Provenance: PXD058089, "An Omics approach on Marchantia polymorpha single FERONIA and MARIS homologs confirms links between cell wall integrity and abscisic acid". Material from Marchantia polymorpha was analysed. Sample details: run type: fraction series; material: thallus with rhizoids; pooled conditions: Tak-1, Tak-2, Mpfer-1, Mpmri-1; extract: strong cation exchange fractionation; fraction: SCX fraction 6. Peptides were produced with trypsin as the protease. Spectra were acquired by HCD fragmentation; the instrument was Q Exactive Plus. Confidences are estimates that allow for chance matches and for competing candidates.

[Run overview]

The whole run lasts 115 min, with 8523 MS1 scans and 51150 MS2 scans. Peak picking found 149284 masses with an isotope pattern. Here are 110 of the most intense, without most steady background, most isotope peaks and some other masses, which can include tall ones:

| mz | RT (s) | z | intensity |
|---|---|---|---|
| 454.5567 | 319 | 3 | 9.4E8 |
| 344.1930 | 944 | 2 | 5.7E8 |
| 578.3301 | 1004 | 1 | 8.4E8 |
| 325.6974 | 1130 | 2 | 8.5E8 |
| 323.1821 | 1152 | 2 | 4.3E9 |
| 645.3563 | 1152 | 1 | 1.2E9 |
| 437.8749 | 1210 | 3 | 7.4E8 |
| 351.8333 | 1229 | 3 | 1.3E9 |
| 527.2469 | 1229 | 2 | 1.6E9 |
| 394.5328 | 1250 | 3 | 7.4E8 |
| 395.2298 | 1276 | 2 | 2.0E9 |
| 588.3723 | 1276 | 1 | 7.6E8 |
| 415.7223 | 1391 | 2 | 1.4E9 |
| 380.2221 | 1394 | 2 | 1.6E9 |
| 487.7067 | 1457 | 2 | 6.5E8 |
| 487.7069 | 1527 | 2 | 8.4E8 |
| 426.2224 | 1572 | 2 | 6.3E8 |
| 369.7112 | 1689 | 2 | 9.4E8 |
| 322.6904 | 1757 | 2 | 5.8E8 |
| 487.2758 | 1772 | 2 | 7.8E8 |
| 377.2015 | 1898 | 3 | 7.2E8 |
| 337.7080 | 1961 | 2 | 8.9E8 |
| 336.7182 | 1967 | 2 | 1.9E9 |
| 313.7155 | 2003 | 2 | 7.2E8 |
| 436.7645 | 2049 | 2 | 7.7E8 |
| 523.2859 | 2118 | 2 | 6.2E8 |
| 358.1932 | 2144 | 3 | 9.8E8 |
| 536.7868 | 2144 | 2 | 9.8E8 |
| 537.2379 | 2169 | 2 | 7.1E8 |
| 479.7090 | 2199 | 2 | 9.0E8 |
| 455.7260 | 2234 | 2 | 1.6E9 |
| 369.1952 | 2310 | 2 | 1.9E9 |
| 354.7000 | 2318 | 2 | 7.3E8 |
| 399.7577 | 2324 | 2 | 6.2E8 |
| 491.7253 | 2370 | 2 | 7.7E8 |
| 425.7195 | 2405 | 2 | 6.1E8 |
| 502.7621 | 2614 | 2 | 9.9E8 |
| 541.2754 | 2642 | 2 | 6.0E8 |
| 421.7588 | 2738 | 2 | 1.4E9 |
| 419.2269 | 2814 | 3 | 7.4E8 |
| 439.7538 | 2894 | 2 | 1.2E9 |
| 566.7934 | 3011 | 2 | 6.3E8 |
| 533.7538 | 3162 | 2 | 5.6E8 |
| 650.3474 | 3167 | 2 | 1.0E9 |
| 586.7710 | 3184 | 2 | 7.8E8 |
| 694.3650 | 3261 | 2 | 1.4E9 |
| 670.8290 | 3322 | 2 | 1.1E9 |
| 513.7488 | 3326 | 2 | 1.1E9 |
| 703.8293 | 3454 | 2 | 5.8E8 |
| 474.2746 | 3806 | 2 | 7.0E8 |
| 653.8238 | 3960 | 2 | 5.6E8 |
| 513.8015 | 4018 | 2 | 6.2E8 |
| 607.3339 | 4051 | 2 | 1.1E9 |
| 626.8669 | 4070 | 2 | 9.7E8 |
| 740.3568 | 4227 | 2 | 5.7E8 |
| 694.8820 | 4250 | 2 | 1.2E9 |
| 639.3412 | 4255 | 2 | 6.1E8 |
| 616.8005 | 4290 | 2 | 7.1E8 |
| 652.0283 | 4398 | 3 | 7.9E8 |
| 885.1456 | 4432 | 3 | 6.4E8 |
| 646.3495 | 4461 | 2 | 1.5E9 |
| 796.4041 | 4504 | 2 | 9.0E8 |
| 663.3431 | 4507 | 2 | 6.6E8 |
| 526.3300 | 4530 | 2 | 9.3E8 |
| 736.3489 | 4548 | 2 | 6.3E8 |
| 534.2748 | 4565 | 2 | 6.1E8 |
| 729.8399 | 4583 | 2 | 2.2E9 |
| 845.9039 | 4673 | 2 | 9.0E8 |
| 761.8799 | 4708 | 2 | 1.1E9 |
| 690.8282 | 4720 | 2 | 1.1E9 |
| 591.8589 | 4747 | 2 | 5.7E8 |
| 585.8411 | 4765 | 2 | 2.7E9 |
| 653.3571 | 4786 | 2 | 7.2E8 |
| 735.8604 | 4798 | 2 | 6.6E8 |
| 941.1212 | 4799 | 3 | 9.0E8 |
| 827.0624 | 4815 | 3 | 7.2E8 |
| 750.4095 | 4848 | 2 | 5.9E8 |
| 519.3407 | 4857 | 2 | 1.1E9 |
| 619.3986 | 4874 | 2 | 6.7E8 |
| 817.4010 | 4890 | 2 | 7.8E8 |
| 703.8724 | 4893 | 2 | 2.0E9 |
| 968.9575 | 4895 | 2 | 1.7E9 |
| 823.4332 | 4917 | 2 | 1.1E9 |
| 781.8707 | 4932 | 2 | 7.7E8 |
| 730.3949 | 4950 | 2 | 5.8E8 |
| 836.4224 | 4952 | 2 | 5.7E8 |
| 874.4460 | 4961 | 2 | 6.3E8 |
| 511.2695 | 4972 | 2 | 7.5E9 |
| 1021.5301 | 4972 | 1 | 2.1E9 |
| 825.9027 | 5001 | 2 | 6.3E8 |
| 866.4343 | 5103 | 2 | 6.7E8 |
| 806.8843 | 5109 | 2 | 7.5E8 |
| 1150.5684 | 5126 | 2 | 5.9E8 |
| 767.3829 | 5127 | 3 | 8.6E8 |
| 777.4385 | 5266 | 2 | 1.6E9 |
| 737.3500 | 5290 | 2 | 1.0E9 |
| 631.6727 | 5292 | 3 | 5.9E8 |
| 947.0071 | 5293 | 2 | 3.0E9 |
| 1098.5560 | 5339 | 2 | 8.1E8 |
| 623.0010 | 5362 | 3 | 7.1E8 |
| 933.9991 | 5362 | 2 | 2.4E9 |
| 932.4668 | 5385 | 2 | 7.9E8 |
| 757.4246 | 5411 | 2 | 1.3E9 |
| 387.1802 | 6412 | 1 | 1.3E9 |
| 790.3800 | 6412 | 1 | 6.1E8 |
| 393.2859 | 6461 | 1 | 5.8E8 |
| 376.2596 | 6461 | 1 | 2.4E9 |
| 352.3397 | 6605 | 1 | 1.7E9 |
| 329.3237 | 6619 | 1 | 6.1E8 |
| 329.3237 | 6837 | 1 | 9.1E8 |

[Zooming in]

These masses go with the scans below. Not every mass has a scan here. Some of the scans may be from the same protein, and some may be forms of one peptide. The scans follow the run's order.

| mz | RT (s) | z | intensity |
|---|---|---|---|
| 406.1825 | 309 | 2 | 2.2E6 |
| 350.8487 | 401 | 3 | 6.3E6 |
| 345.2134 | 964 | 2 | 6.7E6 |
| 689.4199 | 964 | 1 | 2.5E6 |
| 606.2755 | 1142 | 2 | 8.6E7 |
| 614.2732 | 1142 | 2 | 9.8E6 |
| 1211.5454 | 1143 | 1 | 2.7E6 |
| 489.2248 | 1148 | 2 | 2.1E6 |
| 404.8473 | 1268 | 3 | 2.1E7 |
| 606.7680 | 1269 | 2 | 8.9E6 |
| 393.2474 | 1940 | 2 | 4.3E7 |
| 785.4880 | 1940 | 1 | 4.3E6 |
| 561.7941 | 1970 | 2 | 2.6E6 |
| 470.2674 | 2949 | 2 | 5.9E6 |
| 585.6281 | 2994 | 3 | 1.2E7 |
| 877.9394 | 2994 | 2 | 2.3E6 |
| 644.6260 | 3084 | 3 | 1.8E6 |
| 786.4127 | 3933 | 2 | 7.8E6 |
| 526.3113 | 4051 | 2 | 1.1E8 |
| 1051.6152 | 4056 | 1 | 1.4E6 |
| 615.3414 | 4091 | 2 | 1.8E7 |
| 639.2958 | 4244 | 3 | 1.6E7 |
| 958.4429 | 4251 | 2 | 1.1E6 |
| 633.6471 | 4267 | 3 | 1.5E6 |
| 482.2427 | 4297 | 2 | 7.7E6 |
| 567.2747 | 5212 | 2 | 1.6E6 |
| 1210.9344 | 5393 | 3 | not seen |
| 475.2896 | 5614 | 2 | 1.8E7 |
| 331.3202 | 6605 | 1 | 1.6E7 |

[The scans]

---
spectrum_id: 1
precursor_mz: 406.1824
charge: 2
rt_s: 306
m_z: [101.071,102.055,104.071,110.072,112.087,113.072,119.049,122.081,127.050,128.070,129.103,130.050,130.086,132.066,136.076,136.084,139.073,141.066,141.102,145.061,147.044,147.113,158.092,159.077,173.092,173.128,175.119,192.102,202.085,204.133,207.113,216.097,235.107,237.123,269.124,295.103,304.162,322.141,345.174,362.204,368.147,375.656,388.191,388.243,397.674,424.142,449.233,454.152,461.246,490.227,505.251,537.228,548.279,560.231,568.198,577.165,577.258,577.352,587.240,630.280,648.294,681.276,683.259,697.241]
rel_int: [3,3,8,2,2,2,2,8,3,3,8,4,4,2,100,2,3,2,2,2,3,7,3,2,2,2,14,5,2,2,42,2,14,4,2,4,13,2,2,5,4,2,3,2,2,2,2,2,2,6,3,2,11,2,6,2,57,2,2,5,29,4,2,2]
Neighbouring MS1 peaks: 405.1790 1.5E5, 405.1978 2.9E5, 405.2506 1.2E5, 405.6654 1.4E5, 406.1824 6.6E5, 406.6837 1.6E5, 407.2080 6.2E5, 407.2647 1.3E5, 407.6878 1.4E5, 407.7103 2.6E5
Fragment matches: 102.055 = immonium E | 112.087 = immonium R-17 | 127.050 = internal-SG-18 | 136.076 = immonium Y | 141.066 = internal-AS-18 | 145.061 = internal-SG | 158.092 = y1-17 | 159.077 = internal-AS | 175.119 = y1 | 207.113 = a2 | 216.097 = internal-ASG | 235.107 = b2 | 304.162 = y2 | 322.141 = b3 | 490.227 = y4 | 560.231 = y5-17 | 577.258 = y5 | 630.280 = y6-18 | 648.294 = y6
First choice: YASGEER 98%

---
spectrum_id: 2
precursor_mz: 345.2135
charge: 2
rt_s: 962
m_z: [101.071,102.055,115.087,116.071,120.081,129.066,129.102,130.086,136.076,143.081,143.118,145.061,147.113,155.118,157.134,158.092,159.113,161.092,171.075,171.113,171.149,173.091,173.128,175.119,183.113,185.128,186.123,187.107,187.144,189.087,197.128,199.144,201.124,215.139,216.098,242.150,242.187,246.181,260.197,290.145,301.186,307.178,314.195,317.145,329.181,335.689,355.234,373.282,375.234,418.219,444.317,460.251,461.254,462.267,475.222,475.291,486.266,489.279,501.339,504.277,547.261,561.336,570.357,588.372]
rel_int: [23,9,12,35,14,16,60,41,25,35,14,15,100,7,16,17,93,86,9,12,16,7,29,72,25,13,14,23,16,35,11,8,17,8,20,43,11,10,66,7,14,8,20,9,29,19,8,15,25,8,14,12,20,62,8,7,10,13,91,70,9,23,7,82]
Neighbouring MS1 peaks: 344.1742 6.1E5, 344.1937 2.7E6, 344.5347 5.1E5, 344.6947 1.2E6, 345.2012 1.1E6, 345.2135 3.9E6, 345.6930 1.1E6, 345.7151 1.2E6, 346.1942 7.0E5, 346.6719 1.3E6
Fragment matches: 129.102 = y1-18 | 130.086 = y1-17 | 147.113 = y1 | 161.092 = a2 | 171.075 = b2-18 | 189.087 = b2 | 216.098 = internal-SGA | 242.150 = internal-GAI | 242.187 = y2-18 | 260.197 = y2 | 317.145 = b4 | 329.181 = internal-SGAI | 355.234 = internal-GAIL | 373.282 = y3 | 444.317 = y4 | 501.339 = y5 | 570.357 = y6-18 | 588.372 = y6
First choice: TSGAILK 99%

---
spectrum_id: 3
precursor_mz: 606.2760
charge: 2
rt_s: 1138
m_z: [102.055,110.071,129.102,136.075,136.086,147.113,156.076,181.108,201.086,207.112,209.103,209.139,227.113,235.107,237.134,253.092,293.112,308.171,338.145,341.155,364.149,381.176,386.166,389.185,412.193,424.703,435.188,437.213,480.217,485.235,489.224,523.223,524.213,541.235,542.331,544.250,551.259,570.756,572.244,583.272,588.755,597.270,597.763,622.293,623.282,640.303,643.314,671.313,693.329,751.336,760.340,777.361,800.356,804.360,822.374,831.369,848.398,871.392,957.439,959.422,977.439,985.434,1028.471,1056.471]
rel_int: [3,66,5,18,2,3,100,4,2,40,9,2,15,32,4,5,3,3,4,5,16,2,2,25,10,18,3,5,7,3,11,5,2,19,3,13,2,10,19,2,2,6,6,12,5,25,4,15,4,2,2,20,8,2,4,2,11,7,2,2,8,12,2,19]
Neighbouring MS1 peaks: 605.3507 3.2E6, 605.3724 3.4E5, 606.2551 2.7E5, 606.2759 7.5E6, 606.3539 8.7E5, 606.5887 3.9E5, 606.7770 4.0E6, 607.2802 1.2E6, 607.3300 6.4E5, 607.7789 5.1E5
Fragment matches: 102.055 = immonium E | 110.071 = immonium H | 136.075 = immonium Y | 156.076 = y1 | 201.086 = internal-EA | 207.112 = a2 | 209.103 = y2-18 | 209.139 = internal-HV-28 | 227.113 = y2 | 235.107 = b2 | 237.134 = internal-HV | 293.112 = internal-YE | 308.171 = internal-AHV | 338.145 = internal-EAH | 341.155 = y3 | 364.149 = b3 | 386.166 = internal-EANA | 389.185 = y7^2 | 412.193 = y4 | 424.703 = y8^2 | 435.188 = b4 | 437.213 = internal-EAHV | 480.217 = y9-18^2 | 489.224 = y9^2 | 523.223 = y5-18 | 524.213 = y5-17 | 541.235 = y5 | 544.250 = a5 | 570.756 = y10^2 | 572.244 = b5 | 597.270 = precursor-18^2 | 597.763 = precursor-17^2 | 622.293 = y6-18 | 623.282 = y6-17 | 640.303 = y6 | 643.314 = a6 | 671.313 = b6 | 760.340 = y7-17 | 777.361 = y7 | 800.356 = b7 | 831.369 = y8-17 | 848.398 = y8 | 871.392 = b8 | 957.439 = a9 | 959.422 = y9-18 | 977.439 = y9 | 985.434 = b9 | 1028.471 = a10 | 1056.471 = b10
First choice: AYEAHVEANAH 99%

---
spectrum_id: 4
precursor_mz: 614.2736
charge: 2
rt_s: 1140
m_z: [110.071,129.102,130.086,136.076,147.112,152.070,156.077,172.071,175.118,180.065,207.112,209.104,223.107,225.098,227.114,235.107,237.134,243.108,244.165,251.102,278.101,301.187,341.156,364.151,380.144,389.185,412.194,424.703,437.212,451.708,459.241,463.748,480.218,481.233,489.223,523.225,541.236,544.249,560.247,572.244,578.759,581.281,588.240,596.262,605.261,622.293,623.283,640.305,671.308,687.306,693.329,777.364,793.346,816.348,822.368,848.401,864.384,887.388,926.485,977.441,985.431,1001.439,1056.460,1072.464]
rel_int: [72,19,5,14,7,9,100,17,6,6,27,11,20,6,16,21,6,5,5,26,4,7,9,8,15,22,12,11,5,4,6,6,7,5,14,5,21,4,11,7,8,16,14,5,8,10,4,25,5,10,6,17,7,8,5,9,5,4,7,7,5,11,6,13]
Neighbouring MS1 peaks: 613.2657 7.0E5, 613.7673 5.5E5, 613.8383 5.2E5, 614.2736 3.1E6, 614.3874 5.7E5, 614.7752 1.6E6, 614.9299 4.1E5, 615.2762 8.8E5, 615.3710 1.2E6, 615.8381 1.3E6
Fragment matches: no assignments
First choice: unidentified

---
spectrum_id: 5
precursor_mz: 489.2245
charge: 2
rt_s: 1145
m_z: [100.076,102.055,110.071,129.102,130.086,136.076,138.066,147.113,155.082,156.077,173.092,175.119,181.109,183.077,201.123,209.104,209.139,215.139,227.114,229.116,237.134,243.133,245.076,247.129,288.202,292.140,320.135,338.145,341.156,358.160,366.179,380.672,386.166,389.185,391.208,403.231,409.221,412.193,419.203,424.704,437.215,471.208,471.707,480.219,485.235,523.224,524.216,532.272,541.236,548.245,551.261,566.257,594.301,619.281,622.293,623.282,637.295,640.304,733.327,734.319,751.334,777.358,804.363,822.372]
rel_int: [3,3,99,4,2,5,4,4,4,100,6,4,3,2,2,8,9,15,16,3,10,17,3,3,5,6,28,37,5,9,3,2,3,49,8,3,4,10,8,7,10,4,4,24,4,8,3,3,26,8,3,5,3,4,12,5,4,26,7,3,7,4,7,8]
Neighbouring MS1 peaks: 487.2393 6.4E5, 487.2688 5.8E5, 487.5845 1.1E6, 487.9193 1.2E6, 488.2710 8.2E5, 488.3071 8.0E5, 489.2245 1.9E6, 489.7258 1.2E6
Compared with scan 3, this peptide measures about 234.10 Da lighter. Recurring here: that scan's y2, y3, y4, y5, y6, y7, y7^2 and y8^2. Moved by the same mass: scan 3's b5 to 338.145 (b3 here), b6 to 437.215 (b4 here), b7 to 566.257 (b5 here), b8 to 637.295 (b6 here), b9 to 751.334 (b7 here).
Fragment matches: 102.055 = a1 | 110.071 = immonium H | 138.066 = y1-18 | 156.077 = y1 | 173.092 = a2 | 183.077 = b2-18 | 201.123 = internal-VE-28 | 209.104 = y2-18 | 209.139 = internal-HV-28 | 227.114 = y2 | 229.116 = internal-VE | 237.134 = internal-HV | 320.135 = b3-18 | 338.145 = b3 | 341.156 = y3 | 366.179 = internal-HVE | 380.672 = y7-17^2 | 386.166 = internal-EANA | 389.185 = y7^2 | 409.221 = a4 | 412.193 = y4 | 419.203 = b4-18 | 424.704 = y8^2 | 437.215 = b4 | 480.219 = precursor-18^2 | 523.224 = y5-18 | 541.236 = y5 | 548.245 = b5-18 | 566.257 = b5 | 619.281 = b6-18 | 622.293 = y6-18 | 623.282 = y6-17 | 637.295 = b6 | 640.304 = y6 | 733.327 = b7-18 | 751.334 = b7 | 777.358 = y7 | 804.363 = b8-18 | 822.372 = b8
First choice: EAHVEANAH 99%

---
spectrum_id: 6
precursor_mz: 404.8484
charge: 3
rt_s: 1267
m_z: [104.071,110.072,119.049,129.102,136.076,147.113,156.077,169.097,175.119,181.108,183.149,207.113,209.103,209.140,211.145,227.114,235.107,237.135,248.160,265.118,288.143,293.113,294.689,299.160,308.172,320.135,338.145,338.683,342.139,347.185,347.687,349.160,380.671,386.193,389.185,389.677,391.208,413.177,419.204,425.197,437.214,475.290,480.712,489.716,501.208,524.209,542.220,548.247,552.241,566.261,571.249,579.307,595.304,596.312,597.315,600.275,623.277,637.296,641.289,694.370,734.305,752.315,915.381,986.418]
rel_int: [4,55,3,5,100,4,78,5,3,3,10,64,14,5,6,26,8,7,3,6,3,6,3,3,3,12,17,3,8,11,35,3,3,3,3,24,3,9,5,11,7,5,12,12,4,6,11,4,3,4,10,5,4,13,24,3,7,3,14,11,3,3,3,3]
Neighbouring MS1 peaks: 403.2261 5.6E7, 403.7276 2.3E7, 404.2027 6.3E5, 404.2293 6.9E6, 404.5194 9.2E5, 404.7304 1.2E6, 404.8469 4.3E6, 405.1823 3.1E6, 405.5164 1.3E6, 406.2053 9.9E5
Against scan 3, this peptide measures about 0.99 Da heavier. The peaks in common include scan 3's b2, y1 and y2. Moved by the same mass: that scan's b9 to 986.418, y3 to 342.139, y4 to 413.177, y5 to 542.220, y6 to 641.289.
Fragment matches: 110.072 = immonium H | 136.076 = immonium Y | 156.077 = y1 | 207.113 = a2 | 209.103 = y2-18 | 209.140 = internal-HV-28 | 227.114 = y2 | 235.107 = b2 | 237.135 = internal-HV | 265.118 = internal-YE-28 | 293.113 = internal-YE | 308.172 = internal-AHV | 320.135 = internal-EAH-18 | 338.145 = internal-EAH | 342.139 = y3 | 380.671 = y7-18^2 | 389.677 = y7^2 | 413.177 = y4 | 425.197 = y8^2 | 437.214 = internal-EAHV | 480.712 = y9-18^2 | 489.716 = y9^2 | 501.208 = internal-YEAH | 524.209 = y5-18 | 542.220 = y5 | 571.249 = y10^2 | 623.277 = y6-18 | 641.289 = y6 | 986.418 = b9
First choice: AYEAHVEAN(deam)AH 99%

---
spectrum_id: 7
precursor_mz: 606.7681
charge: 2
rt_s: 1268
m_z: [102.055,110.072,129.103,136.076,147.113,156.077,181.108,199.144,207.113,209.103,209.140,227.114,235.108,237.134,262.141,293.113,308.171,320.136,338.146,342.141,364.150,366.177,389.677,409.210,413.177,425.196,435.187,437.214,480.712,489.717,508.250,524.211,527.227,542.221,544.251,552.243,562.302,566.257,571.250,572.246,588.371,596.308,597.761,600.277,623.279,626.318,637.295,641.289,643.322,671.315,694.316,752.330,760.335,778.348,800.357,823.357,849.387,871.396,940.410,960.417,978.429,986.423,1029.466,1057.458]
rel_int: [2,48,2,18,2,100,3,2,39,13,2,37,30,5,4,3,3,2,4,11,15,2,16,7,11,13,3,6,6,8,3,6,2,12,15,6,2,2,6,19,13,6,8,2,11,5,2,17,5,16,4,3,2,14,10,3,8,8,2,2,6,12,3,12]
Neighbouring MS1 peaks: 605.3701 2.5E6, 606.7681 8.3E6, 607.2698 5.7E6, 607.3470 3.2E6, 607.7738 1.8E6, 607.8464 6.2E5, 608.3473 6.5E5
The same neutral mass as scan 6, at another charge and at about the same time. The peaks in common include that scan's y3, y4, y5, y6, y7^2, y8^2, y9^2 and y10^2.
Fragment matches: 102.055 = immonium E | 110.072 = immonium H | 136.076 = immonium Y | 156.077 = y1 | 207.113 = a2 | 209.103 = y2-18 | 209.140 = internal-HV-28 | 227.114 = y2 | 235.108 = b2 | 237.134 = internal-HV | 293.113 = internal-YE | 308.171 = internal-AHV | 320.136 = internal-EAH-18 | 338.146 = internal-EAH | 342.141 = y3 | 364.150 = b3 | 366.177 = internal-HVE | 389.677 = y7^2 | 413.177 = y4 | 425.196 = y8^2 | 435.187 = b4 | 437.214 = internal-EAHV | 480.712 = y9-18^2 | 489.717 = y9^2 | 524.211 = y5-18 | 542.221 = y5 | 544.251 = a5 | 571.250 = y10^2 | 572.246 = b5 | 597.761 = precursor-18^2 | 623.279 = y6-18 | 641.289 = y6 | 643.322 = a6 | 671.315 = b6 | 760.335 = y7-18 | 778.348 = y7 | 800.357 = b7 | 849.387 = y8 | 871.396 = b8 | 960.417 = y9-18 | 978.429 = y9 | 986.423 = b9 | 1029.466 = a10 | 1057.458 = b10
First choice: AYEAHVEAN(deam)AH 99%

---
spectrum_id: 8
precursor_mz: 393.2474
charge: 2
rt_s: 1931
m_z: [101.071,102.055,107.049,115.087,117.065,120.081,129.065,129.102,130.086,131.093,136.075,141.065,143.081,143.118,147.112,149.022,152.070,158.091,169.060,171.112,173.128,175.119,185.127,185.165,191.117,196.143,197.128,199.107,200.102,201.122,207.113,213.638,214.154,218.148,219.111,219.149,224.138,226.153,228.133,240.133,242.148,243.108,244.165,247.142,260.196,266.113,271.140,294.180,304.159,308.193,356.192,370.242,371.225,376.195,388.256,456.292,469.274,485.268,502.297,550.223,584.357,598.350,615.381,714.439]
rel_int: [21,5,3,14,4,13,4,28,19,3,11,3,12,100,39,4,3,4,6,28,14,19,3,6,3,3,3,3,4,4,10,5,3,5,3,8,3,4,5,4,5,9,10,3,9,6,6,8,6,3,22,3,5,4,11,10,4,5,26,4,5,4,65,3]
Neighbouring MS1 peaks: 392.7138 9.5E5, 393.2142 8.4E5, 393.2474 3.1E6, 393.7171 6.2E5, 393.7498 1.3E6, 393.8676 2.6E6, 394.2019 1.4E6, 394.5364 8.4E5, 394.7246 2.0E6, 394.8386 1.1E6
Fragment matches: 101.071 = immonium Q | 129.102 = y1-18 | 130.086 = y1-17 | 143.118 = a2 | 147.112 = y1 | 171.112 = b2 | 214.154 = internal-QL-28 | 228.133 = internal-IN | 242.148 = internal-QL | 243.108 = internal-NQ | 260.196 = y2 | 308.193 = y5^2 | 356.192 = internal-INQ | 370.242 = y3-18 | 371.225 = y3-17 | 388.256 = y3 | 469.274 = internal-INQL | 485.268 = y4-17 | 502.297 = y4 | 598.350 = y5-17 | 615.381 = y5
First choice: AVINQLK 95%

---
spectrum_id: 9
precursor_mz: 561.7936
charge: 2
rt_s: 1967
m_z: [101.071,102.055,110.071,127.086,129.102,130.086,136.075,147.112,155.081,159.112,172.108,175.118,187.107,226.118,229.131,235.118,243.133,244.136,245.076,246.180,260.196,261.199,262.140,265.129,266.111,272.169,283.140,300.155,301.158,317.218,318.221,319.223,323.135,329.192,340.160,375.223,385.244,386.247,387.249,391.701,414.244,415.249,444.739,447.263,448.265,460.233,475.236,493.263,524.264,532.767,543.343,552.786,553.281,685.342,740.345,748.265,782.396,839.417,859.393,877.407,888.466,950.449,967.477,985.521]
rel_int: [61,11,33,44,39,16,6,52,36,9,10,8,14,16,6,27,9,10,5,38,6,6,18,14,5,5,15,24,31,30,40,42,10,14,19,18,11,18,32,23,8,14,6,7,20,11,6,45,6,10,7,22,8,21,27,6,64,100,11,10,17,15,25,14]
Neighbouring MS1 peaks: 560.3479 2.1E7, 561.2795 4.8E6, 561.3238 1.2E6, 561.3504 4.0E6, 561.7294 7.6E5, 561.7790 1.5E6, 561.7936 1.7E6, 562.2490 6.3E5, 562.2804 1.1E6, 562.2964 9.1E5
Fragment matches: 110.071 = immonium H | 129.102 = y1-18 | 130.086 = y1-17 | 147.112 = y1 | 235.118 = b2 | 246.180 = y2 | 444.739 = y8^2 | 493.263 = y9^2 | 552.786 = precursor-18^2 | 553.281 = precursor-17^2 | 859.393 = b8-18 | 877.407 = b8 | 888.466 = y8 | 985.521 = y9
First choice: HPPTDLTDVK 90%
Apparently also in the isolation window: GPQGPPQMGPR, charge 2, m/z 561.28; its peaks: 155.081 = b2 | 175.118 = y1 | 272.169 = y2 | 283.140 = b3 | 329.192 = y3 | 340.160 = b4 | 460.233 = y4 | 685.342 = y6 | 782.396 = y7 | 839.417 = y8 | 967.477 = y9

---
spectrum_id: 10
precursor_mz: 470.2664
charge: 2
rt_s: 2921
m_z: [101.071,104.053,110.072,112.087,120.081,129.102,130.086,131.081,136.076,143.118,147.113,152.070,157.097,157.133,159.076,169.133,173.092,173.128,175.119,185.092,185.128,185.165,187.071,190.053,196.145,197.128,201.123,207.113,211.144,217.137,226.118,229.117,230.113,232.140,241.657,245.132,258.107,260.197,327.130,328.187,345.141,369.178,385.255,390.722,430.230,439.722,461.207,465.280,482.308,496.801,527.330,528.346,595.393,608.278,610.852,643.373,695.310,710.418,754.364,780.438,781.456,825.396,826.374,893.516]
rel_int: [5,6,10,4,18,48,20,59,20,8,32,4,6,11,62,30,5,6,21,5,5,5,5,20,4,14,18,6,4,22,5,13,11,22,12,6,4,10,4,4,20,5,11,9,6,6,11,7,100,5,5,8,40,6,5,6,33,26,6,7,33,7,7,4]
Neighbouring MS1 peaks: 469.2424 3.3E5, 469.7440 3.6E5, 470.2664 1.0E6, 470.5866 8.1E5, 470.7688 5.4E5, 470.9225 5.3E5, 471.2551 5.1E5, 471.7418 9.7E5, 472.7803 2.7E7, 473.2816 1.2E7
Fragment matches: 112.087 = immonium R-17 | 131.081 = a2 | 159.076 = b2 | 175.119 = y1 | 187.071 = internal-AD | 201.123 = internal-DL-28 | 211.144 = internal-LP | 229.117 = internal-DL | 230.113 = b3 | 241.657 = y4^2 | 258.107 = internal-AAD | 327.130 = b4-18 | 345.141 = b4 | 385.255 = y3 | 465.280 = y4-17 | 482.308 = y4 | 595.393 = y5 | 710.418 = y6 | 781.456 = y7
First choice: SAADLPPIR 99%

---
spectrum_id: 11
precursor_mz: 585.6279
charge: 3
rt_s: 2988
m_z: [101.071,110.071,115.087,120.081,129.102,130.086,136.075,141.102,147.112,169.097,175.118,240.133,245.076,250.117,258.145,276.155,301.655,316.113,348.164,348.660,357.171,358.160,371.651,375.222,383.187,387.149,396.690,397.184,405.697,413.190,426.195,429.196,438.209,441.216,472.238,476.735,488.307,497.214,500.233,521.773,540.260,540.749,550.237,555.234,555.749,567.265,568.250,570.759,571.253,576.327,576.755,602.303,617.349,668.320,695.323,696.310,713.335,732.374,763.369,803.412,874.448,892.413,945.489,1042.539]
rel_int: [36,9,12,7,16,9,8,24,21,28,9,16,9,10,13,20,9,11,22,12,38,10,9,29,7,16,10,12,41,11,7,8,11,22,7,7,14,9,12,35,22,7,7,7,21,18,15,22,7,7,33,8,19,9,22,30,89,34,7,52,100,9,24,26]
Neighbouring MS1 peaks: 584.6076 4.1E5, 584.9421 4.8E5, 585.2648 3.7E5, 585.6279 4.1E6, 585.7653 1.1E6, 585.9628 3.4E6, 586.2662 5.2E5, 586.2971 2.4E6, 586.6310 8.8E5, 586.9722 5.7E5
Fragment matches: 101.071 = a1 | 110.071 = immonium H | 120.081 = immonium F | 129.102 = y1-18 | 130.086 = y1-17 | 141.102 = internal-PA-28 | 147.112 = y1 | 169.097 = internal-PA | 240.133 = internal-PAA | 245.076 = internal-DE | 258.145 = y2-18 | 276.155 = y2 | 316.113 = internal-ADE | 348.164 = b6-18^2 | 348.660 = b6-17^2 | 357.171 = b6^2 | 358.160 = internal-DEI | 375.222 = y3 | 387.149 = internal-AADE | 396.690 = b7-18^2 | 397.184 = b7-17^2 | 405.697 = b7^2 | 413.190 = b3 | 426.195 = internal-PAAAD | 429.196 = internal-ADEI | 438.209 = internal-HTAQ | 441.216 = b8^2 | 476.735 = b9^2 | 488.307 = y4 | 497.214 = b4-17 | 521.773 = y10^2 | 567.265 = b5-18 | 568.250 = b5-17 | 617.349 = y5 | 695.323 = b6-18 | 696.310 = b6-17 | 713.335 = b6 | 732.374 = y6 | 803.412 = y7 | 874.448 = y8 | 945.489 = y9 | 1042.539 = y10
First choice: QFHTAQPAAADEIVEK 99%

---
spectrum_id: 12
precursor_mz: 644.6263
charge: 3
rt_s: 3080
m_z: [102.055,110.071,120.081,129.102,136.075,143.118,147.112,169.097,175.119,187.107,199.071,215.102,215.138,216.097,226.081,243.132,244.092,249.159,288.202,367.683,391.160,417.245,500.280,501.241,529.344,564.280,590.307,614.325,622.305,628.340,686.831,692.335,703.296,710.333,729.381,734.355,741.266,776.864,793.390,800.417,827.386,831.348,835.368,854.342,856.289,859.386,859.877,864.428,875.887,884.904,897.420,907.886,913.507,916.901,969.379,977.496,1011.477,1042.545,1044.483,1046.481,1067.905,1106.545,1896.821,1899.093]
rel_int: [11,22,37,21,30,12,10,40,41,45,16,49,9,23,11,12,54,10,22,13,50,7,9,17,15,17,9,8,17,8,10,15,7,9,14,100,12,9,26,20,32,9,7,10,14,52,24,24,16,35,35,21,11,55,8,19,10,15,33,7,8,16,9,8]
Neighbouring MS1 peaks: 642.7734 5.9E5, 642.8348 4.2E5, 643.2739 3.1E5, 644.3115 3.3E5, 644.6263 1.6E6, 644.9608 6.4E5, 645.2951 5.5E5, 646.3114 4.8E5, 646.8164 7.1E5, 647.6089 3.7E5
Fragment matches: 102.055 = immonium E | 110.071 = immonium H | 175.119 = y1 | 187.107 = a2 | 215.102 = b2 | 288.202 = y2 | 417.245 = y3 | 500.280 = y4-64 | 564.280 = y4 | 590.307 = y10-64^2 | 622.305 = y10^2 | 628.340 = y5-64 | 686.831 = y11^2 | 692.335 = y5 | 793.390 = y6 | 827.386 = y14-64^2 | 859.386 = y14^2 | 864.428 = y7 | 884.904 = y15-64^2 | 907.886 = y15-18^2 | 913.507 = y8-64 | 916.901 = y15^2 | 977.496 = y8 | 1042.545 = y9-64 | 1106.545 = y9
First choice: VDTDEEHELATQM(ox)EIR 99%

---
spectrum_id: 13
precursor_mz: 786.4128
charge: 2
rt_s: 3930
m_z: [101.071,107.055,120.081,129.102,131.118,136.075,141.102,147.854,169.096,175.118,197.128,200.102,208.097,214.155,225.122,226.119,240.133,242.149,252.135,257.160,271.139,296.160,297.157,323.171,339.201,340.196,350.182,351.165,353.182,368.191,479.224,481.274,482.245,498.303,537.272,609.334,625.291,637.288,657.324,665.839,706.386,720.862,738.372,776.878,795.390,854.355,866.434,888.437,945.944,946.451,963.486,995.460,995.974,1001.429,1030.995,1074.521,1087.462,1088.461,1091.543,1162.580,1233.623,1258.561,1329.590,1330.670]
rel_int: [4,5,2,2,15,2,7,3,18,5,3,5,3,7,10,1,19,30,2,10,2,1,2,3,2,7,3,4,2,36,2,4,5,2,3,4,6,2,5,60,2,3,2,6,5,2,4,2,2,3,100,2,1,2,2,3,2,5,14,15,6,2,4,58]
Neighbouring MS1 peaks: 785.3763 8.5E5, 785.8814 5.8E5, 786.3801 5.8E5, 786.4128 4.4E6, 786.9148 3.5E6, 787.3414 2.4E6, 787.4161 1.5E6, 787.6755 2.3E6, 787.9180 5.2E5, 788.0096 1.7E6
Fragment matches: 101.071 = immonium Q | 120.081 = immonium F | 141.102 = internal-PA-28 | 169.096 = internal-PA | 175.118 = y1 | 200.102 = internal-AQ | 214.155 = a2 | 225.122 = b2-17 | 226.119 = internal-QP | 240.133 = internal-PAA | 242.149 = b2 | 271.139 = internal-AAQ | 297.157 = internal-QPA | 339.201 = b3 | 368.191 = internal-QPAA | 481.274 = b5 | 482.245 = y9^2 | 537.272 = y10-18^2 | 609.334 = b6 | 625.291 = y5 | 657.324 = y13-17^2 | 665.839 = y13^2 | 706.386 = b7 | 720.862 = y14-18^2 | 738.372 = y6 | 795.390 = y7 | 866.434 = y8 | 946.451 = y9-17 | 963.486 = y9 | 1074.521 = y10-17 | 1091.543 = y10 | 1162.580 = y11 | 1233.623 = y12 | 1330.670 = y13
First choice: LQPAAQPAGISFSER 99%

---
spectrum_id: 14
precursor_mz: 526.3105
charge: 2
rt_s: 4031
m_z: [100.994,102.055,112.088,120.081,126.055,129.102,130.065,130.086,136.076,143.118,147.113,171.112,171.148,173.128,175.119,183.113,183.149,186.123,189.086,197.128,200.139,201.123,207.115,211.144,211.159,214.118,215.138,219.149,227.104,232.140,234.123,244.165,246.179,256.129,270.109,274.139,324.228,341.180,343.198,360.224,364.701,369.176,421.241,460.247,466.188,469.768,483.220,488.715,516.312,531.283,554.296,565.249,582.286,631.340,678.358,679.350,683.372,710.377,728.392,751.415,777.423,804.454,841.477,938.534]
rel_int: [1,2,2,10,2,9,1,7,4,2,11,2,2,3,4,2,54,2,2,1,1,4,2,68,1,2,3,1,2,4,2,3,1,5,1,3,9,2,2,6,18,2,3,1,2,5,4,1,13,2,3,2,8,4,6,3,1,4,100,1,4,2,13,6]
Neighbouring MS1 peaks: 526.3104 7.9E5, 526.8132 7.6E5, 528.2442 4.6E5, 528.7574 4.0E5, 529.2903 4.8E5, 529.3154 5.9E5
Fragment matches: 129.102 = y1-18 | 130.086 = y1-17 | 147.113 = y1 | 183.149 = a2 | 186.123 = internal-VN-28 | 211.144 = b2 | 214.118 = internal-VN | 246.179 = y2 | 270.109 = internal-PDG | 324.228 = b3 | 343.198 = y3-17 | 360.224 = y3 | 364.701 = y7^2 | 369.176 = internal-PDGV | 421.241 = y8^2 | 469.768 = y9^2 | 483.220 = internal-PDGVN | 516.312 = y5 | 582.286 = internal-PDGVNV | 631.340 = y6 | 710.377 = y7-18 | 728.392 = y7 | 841.477 = y8 | 938.534 = y9
First choice: LPIPDGVNVK 99%

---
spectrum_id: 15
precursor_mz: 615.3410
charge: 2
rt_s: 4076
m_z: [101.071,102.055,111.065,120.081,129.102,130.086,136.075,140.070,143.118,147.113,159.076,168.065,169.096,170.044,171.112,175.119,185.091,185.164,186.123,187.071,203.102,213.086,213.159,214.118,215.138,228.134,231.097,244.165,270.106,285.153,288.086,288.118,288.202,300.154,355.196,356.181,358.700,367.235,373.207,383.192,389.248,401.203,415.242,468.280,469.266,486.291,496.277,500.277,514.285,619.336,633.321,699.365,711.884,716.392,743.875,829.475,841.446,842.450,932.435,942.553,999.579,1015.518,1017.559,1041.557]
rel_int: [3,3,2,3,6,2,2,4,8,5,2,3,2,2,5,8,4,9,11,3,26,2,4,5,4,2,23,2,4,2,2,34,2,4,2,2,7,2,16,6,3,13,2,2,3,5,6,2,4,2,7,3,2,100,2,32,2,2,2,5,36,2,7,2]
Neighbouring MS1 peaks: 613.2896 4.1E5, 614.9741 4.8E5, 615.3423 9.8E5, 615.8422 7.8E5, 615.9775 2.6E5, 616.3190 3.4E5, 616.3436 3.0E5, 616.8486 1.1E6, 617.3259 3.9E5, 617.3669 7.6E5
Fragment matches: 102.055 = immonium E | 143.118 = internal-GL-28 | 159.076 = internal-EG-28 | 171.112 = internal-GL | 175.119 = y1 | 187.071 = internal-EG | 203.102 = a2 | 213.086 = b2-18 | 215.138 = internal-TI | 231.097 = b2 | 270.106 = b3-18 | 288.118 = b3 | 288.202 = y2 | 300.154 = internal-EGL | 358.700 = y6^2 | 373.207 = a4 | 383.192 = b4-18 | 389.248 = y3 | 401.203 = b4 | 415.242 = y7^2 | 486.291 = a5 | 496.277 = b5-18 | 500.277 = y4-18 | 514.285 = b5 | 619.336 = y5 | 699.365 = y6-17 | 716.392 = y6 | 829.475 = y7 | 942.553 = y8 | 999.579 = y9
First choice: TEGLLPTETIR 99%

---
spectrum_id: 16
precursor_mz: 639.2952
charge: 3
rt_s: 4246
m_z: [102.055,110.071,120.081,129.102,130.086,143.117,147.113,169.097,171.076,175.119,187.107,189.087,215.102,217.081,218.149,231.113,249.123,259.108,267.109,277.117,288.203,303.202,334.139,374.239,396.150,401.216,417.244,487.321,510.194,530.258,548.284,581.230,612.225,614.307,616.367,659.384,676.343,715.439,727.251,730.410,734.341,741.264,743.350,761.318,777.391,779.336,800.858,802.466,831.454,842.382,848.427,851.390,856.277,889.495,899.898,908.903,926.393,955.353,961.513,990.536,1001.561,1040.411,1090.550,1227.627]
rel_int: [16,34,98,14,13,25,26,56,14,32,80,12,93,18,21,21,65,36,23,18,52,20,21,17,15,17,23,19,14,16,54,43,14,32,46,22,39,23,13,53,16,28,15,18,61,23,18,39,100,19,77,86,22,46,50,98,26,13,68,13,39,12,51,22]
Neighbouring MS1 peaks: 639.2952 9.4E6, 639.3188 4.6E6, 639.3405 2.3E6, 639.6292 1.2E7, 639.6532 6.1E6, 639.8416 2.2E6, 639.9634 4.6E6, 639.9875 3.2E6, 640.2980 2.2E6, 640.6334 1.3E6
Against scan 12, this peptide measures about 15.99 Da lighter. Shared peaks include that scan's b2, y1, y2 and y3. Shifted by that mass: scan 12's y4 to 548.284, y5 to 676.343, y6 to 777.391, y7 to 848.427, y8 to 961.513.
Fragment matches: 102.055 = immonium E | 110.071 = immonium H | 175.119 = y1 | 187.107 = a2 | 189.087 = internal-DT-28 | 215.102 = b2 | 217.081 = internal-DT | 267.109 = internal-EH | 288.203 = y2 | 396.150 = internal-EEH | 417.244 = y3 | 548.284 = y4 | 614.307 = y10^2 | 676.343 = y5 | 734.341 = y12-18^2 | 743.350 = y12^2 | 777.391 = y6 | 800.858 = y13^2 | 842.382 = y14-18^2 | 848.427 = y7 | 851.390 = y14^2 | 899.898 = y15-18^2 | 908.903 = y15^2 | 955.353 = b8 | 961.513 = y8 | 1090.550 = y9
First choice: VDTDEEHELATQMEIR 99%
Apparently also in the isolation window: AGEDHAPTFTSSVEIAGVK, charge 3, m/z 639.32; its peaks: 147.113 = y1 | 303.202 = y3 | 374.239 = y4 | 487.321 = y5 | 510.194 = b5 | 581.230 = b6 | 616.367 = y6 | 802.466 = y8 | 889.495 = y9 | 926.393 = b9

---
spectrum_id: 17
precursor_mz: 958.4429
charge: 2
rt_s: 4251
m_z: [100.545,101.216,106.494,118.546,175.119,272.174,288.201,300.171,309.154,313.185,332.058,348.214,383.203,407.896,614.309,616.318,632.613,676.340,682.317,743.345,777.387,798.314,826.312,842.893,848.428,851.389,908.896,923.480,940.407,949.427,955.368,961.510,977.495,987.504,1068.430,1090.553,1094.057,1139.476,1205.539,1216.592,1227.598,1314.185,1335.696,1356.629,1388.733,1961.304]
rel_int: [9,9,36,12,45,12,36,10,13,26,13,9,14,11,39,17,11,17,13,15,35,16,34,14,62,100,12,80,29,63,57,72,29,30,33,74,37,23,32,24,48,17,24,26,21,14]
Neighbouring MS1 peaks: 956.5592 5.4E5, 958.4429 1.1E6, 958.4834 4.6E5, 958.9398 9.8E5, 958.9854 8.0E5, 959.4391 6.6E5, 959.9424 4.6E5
Same neutral mass as scan 16, at another charge and at about the same time. The peaks in common include that scan's y6, y7, y8, y9, y10^2, y12^2, y14^2 and y15^2.
Fragment matches: 175.119 = y1 | 288.201 = y2 | 614.309 = y10^2 | 676.340 = y5 | 743.345 = y12^2 | 777.387 = y6 | 826.312 = b7 | 848.428 = y7 | 851.389 = y14^2 | 908.896 = y15^2 | 949.427 = precursor-18^2 | 955.368 = b8 | 961.510 = y8 | 1068.430 = b9 | 1090.553 = y9 | 1139.476 = b10 | 1227.598 = y10 | 1356.629 = y11
First choice: VDTDEEHELATQMEIR 99%

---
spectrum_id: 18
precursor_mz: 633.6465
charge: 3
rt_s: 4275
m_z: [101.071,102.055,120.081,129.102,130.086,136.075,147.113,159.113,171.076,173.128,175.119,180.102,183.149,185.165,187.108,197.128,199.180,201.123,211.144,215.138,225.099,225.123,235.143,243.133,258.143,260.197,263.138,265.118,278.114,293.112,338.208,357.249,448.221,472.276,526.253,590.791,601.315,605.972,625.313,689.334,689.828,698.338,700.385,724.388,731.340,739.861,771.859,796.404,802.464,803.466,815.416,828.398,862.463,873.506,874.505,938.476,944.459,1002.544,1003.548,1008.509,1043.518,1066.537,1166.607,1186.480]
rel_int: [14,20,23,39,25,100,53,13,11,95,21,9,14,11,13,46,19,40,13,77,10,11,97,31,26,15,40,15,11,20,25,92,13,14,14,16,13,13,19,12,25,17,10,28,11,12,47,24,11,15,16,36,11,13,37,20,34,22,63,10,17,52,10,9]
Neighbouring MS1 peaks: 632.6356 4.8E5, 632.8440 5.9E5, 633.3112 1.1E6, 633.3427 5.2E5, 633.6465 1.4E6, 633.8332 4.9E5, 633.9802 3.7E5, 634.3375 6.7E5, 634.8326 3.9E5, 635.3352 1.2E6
Fragment matches: 101.071 = immonium Q | 102.055 = a1 | 129.102 = y1-18 | 130.086 = y1-17 | 147.113 = y1 | 215.138 = a2 | 225.123 = b2-18 | 243.133 = b2 | 260.197 = y2 | 338.208 = b3-18 | 357.249 = y3 | 472.276 = y4 | 590.791 = y10^2 | 601.315 = y5 | 625.313 = y11-18^2 | 689.334 = y12-18^2 | 689.828 = y12-17^2 | 698.338 = y12^2 | 700.385 = y6 | 739.861 = y13-64^2 | 771.859 = y13^2 | 796.404 = y14-64^2 | 815.416 = y7 | 828.398 = y14^2 | 944.459 = y8 | 1043.518 = y9
First choice: ELLM(ox)QSHVEDVEDPLK isolated at M+1 99%

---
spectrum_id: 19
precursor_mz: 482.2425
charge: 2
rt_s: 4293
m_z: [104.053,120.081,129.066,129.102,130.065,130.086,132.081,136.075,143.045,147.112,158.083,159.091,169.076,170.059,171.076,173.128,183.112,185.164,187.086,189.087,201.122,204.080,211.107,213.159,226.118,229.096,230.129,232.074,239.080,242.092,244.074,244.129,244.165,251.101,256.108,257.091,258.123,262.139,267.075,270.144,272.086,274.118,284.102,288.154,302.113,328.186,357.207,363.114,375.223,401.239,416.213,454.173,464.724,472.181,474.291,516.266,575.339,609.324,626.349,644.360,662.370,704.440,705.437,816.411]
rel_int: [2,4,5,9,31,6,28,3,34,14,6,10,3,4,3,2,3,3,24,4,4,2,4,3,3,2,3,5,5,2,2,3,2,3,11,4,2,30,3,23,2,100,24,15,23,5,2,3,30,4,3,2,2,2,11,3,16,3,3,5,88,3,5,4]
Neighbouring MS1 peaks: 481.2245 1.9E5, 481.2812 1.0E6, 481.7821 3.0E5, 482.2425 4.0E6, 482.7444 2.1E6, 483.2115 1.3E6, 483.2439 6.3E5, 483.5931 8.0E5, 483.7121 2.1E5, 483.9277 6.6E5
Fragment matches: 129.102 = y1-18 | 130.086 = y1-17 | 147.112 = y1 | 159.091 = immonium W | 171.076 = internal-ST-18 | 173.128 = internal-TV-28 | 183.112 = internal-TV-18 | 185.164 = internal-VL-28 | 189.087 = internal-ST | 201.122 = internal-TV | 213.159 = internal-VL | 244.129 = y2-18 | 262.139 = y2 | 270.144 = internal-STV-18 | 274.118 = a2 | 284.102 = b2-18 | 288.154 = internal-STV | 302.113 = b2 | 328.186 = internal-VLD | 375.223 = y3 | 401.239 = internal-STVL | 416.213 = y7-17^2 | 472.181 = b4-18 | 474.291 = y4 | 575.339 = y5 | 644.360 = y6-18 | 662.370 = y6
First choice: DWSTVLDK 99%

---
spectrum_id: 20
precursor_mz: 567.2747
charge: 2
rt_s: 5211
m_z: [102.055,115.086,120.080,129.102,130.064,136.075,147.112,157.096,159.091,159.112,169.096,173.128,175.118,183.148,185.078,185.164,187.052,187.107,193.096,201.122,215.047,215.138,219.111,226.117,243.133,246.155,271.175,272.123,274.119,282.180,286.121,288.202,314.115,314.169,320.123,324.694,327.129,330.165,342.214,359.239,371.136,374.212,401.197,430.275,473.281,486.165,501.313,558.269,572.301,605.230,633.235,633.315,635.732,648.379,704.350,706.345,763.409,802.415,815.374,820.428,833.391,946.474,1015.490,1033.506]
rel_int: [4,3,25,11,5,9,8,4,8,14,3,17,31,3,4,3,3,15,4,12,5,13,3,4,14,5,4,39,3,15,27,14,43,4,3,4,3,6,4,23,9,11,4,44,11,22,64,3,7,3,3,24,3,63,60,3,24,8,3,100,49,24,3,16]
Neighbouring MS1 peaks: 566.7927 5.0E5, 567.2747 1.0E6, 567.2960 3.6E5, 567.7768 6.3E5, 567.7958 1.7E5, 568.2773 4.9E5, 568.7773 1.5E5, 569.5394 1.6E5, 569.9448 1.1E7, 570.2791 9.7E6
Fragment matches: 120.080 = immonium F | 129.102 = internal-VG-28 | 157.096 = internal-VG | 175.118 = y1 | 187.052 = a2 | 215.047 = b2 | 219.111 = internal-FA | 271.175 = y2-17 | 272.123 = internal-VGD | 286.121 = a3 | 288.202 = y2 | 314.115 = b3 | 320.123 = internal-GDF | 324.694 = y6^2 | 342.214 = y3-17 | 359.239 = y3 | 371.136 = b4 | 430.275 = y4 | 486.165 = b5 | 501.313 = y5 | 558.269 = precursor-18^2 | 633.235 = b6 | 648.379 = y6 | 763.409 = y7 | 802.415 = y8-18 | 820.428 = y8
First choice: C(pyrocam)AVGDFAAAIR 75%

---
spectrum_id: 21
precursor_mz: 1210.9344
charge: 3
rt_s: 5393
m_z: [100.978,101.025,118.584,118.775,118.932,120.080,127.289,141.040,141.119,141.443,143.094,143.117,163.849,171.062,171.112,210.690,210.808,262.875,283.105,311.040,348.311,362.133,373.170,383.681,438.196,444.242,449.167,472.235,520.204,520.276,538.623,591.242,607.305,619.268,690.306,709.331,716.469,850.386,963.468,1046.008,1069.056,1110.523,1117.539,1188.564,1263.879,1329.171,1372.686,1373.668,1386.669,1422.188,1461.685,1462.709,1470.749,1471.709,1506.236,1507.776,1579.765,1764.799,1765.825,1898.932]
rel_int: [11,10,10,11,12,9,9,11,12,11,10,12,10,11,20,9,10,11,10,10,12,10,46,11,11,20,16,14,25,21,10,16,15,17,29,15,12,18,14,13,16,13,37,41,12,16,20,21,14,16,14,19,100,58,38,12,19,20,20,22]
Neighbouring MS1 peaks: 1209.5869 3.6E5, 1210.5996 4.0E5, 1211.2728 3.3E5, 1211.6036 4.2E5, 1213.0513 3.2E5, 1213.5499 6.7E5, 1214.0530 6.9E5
Fragment matches: 120.080 = immonium F | 143.117 = a2 | 171.112 = b2 | 362.133 = internal-DVM(ox) | 373.170 = b4 | 444.242 = a5 | 449.167 = internal-SDVM(ox) | 472.235 = b5 | 520.276 = y4 | 607.305 = y5 | 619.268 = b6 | 690.306 = b7 | 850.386 = y7 | 963.468 = y8 | 1188.564 = y11 | 1329.171 = y24^2 | 1372.686 = y25^2 | 1422.188 = y26^2 | 1470.749 = y27^2 | 1506.236 = y28^2 | 1579.765 = y29^2
First choice: AVSDVM(ox)APVSGEILEINDTLKNEPGAINESPFEK isolated at M+1 90%

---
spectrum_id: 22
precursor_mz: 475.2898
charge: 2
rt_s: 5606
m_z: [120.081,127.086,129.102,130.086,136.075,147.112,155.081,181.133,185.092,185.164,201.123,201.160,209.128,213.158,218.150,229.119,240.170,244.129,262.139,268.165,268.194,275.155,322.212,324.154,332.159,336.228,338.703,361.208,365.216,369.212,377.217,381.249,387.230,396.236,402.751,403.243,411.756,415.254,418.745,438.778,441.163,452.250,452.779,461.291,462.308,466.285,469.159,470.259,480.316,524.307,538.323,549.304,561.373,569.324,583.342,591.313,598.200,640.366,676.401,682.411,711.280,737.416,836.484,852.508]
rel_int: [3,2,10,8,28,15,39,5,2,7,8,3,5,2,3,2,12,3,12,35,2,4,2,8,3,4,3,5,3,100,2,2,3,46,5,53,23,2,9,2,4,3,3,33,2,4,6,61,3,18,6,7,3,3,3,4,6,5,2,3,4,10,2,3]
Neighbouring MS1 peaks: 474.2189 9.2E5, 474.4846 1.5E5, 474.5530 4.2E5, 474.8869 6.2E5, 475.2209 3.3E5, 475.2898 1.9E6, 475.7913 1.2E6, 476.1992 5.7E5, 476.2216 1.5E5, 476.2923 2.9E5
Fragment matches: no assignments
First choice: no peptide assigned

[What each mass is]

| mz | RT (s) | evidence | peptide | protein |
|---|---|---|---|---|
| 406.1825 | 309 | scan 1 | YASGEER | 4Fe-4S ferredoxin-type domain-containing protein (A0A176VQ89) |
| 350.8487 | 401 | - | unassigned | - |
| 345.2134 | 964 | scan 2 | TSGAILK | Serine hydrolase domain-containing protein (A0A176WCA1) |
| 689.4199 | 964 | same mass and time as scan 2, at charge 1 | TSGAILK | Serine hydrolase domain-containing protein (A0A176WCA1) |
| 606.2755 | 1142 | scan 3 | AYEAHVEANAH | Glycine cleavage system H protein (A0A176WRY6) |
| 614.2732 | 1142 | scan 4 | unassigned | - |
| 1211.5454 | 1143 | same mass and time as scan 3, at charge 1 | AYEAHVEANAH | Glycine cleavage system H protein (A0A176WRY6) |
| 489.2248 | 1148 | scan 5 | EAHVEANAH | Glycine cleavage system H protein (A0A176WRY6) |
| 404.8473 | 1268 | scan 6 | AYEAHVEAN(deam)AH | Glycine cleavage system H protein (A0A176WRY6) |
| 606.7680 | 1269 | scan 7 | AYEAHVEAN(deam)AH | Glycine cleavage system H protein (A0A176WRY6) |
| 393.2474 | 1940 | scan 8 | AVINQLK | Dienelactone hydrolase domain-containing protein (A0A176WIF6) |
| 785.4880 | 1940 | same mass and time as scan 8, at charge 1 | AVINQLK | Dienelactone hydrolase domain-containing protein (A0A176WIF6) |
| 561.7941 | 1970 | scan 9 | HPPTDLTDVK | Dienelactone hydrolase domain-containing protein (A0A176WIF6) |
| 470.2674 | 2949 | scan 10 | SAADLPPIR | Serine hydrolase domain-containing protein (A0A176WCA1) |
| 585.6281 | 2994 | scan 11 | QFHTAQPAAADEIVEK | Serine hydrolase domain-containing protein (A0A176WCA1) |
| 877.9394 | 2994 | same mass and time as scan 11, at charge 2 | QFHTAQPAAADEIVEK | Serine hydrolase domain-containing protein (A0A176WCA1) |
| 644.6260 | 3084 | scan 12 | VDTDEEHELATQM(ox)EIR | Thioredoxin domain-containing protein (A0A176WEU0) |
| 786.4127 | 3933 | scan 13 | LQPAAQPAGISFSER | Uncharacterized protein (A0A176VR73) |
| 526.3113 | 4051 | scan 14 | LPIPDGVNVK | Large ribosomal subunit protein uL6c (A0A176WJX4) |
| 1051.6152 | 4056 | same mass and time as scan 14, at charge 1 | LPIPDGVNVK | Large ribosomal subunit protein uL6c (A0A176WJX4) |
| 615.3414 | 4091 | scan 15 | TEGLLPTETIR | Thioredoxin domain-containing protein (A0A176WEU0) |
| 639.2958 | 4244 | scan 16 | VDTDEEHELATQMEIR | Thioredoxin domain-containing protein (A0A176WEU0) |
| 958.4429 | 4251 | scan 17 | VDTDEEHELATQMEIR | Thioredoxin domain-containing protein (A0A176WEU0) |
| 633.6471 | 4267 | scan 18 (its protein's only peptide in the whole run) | ELLM(ox)QSHVEDVEDPLK isolated at M+1 | COV1-like protein (A0AAF6BUQ5) (rests on one peptide) |
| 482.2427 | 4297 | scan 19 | DWSTVLDK | 4Fe-4S ferredoxin-type domain-containing protein (A0A176VQ89) |
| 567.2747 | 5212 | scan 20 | C(pyrocam)AVGDFAAAIR (uncertain) | Large ribosomal subunit protein uL6c (A0A176WJX4), if the peptide is right |
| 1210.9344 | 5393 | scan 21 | AVSDVM(ox)APVSGEILEINDTLKNEPGAINESPFEK isolated at M+1 | Glycine cleavage system H protein (A0A176WRY6) |
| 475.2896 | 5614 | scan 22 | unassigned | - |
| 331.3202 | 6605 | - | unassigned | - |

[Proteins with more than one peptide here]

- Scans 1 and 19: 2 peptides of 4Fe-4S ferredoxin-type domain-containing protein (AXG93_496s1130, A0A176VQ89). These scans cover residues 56-63 and 113-119 of its 219 residues.
- Scans 2, 10 and 11: 3 peptides of Serine hydrolase domain-containing protein (AXG93_773s1030, A0A176WCA1). These scans cover residues 19-25, 157-165 and 245-260 of its 260 residues.
- Scans 3, 5, 6, 7 and 21: 3 peptides of Glycine cleavage system H protein (AXG93_1356s1060, A0A176WRY6). These scans cover residues 100-133 and 155-165 of its 165 residues.
- Scans 8 and 9: 2 peptides of Dienelactone hydrolase domain-containing protein (AXG93_2278s1660, A0A176WIF6). These scans cover residues 100-116 of its 257 residues.
- Scans 12, 15, 16 and 17: 2 peptides of Thioredoxin domain-containing protein (AXG93_150s1000, A0A176WEU0). These scans cover residues 156-171 and 190-200 of its 207 residues.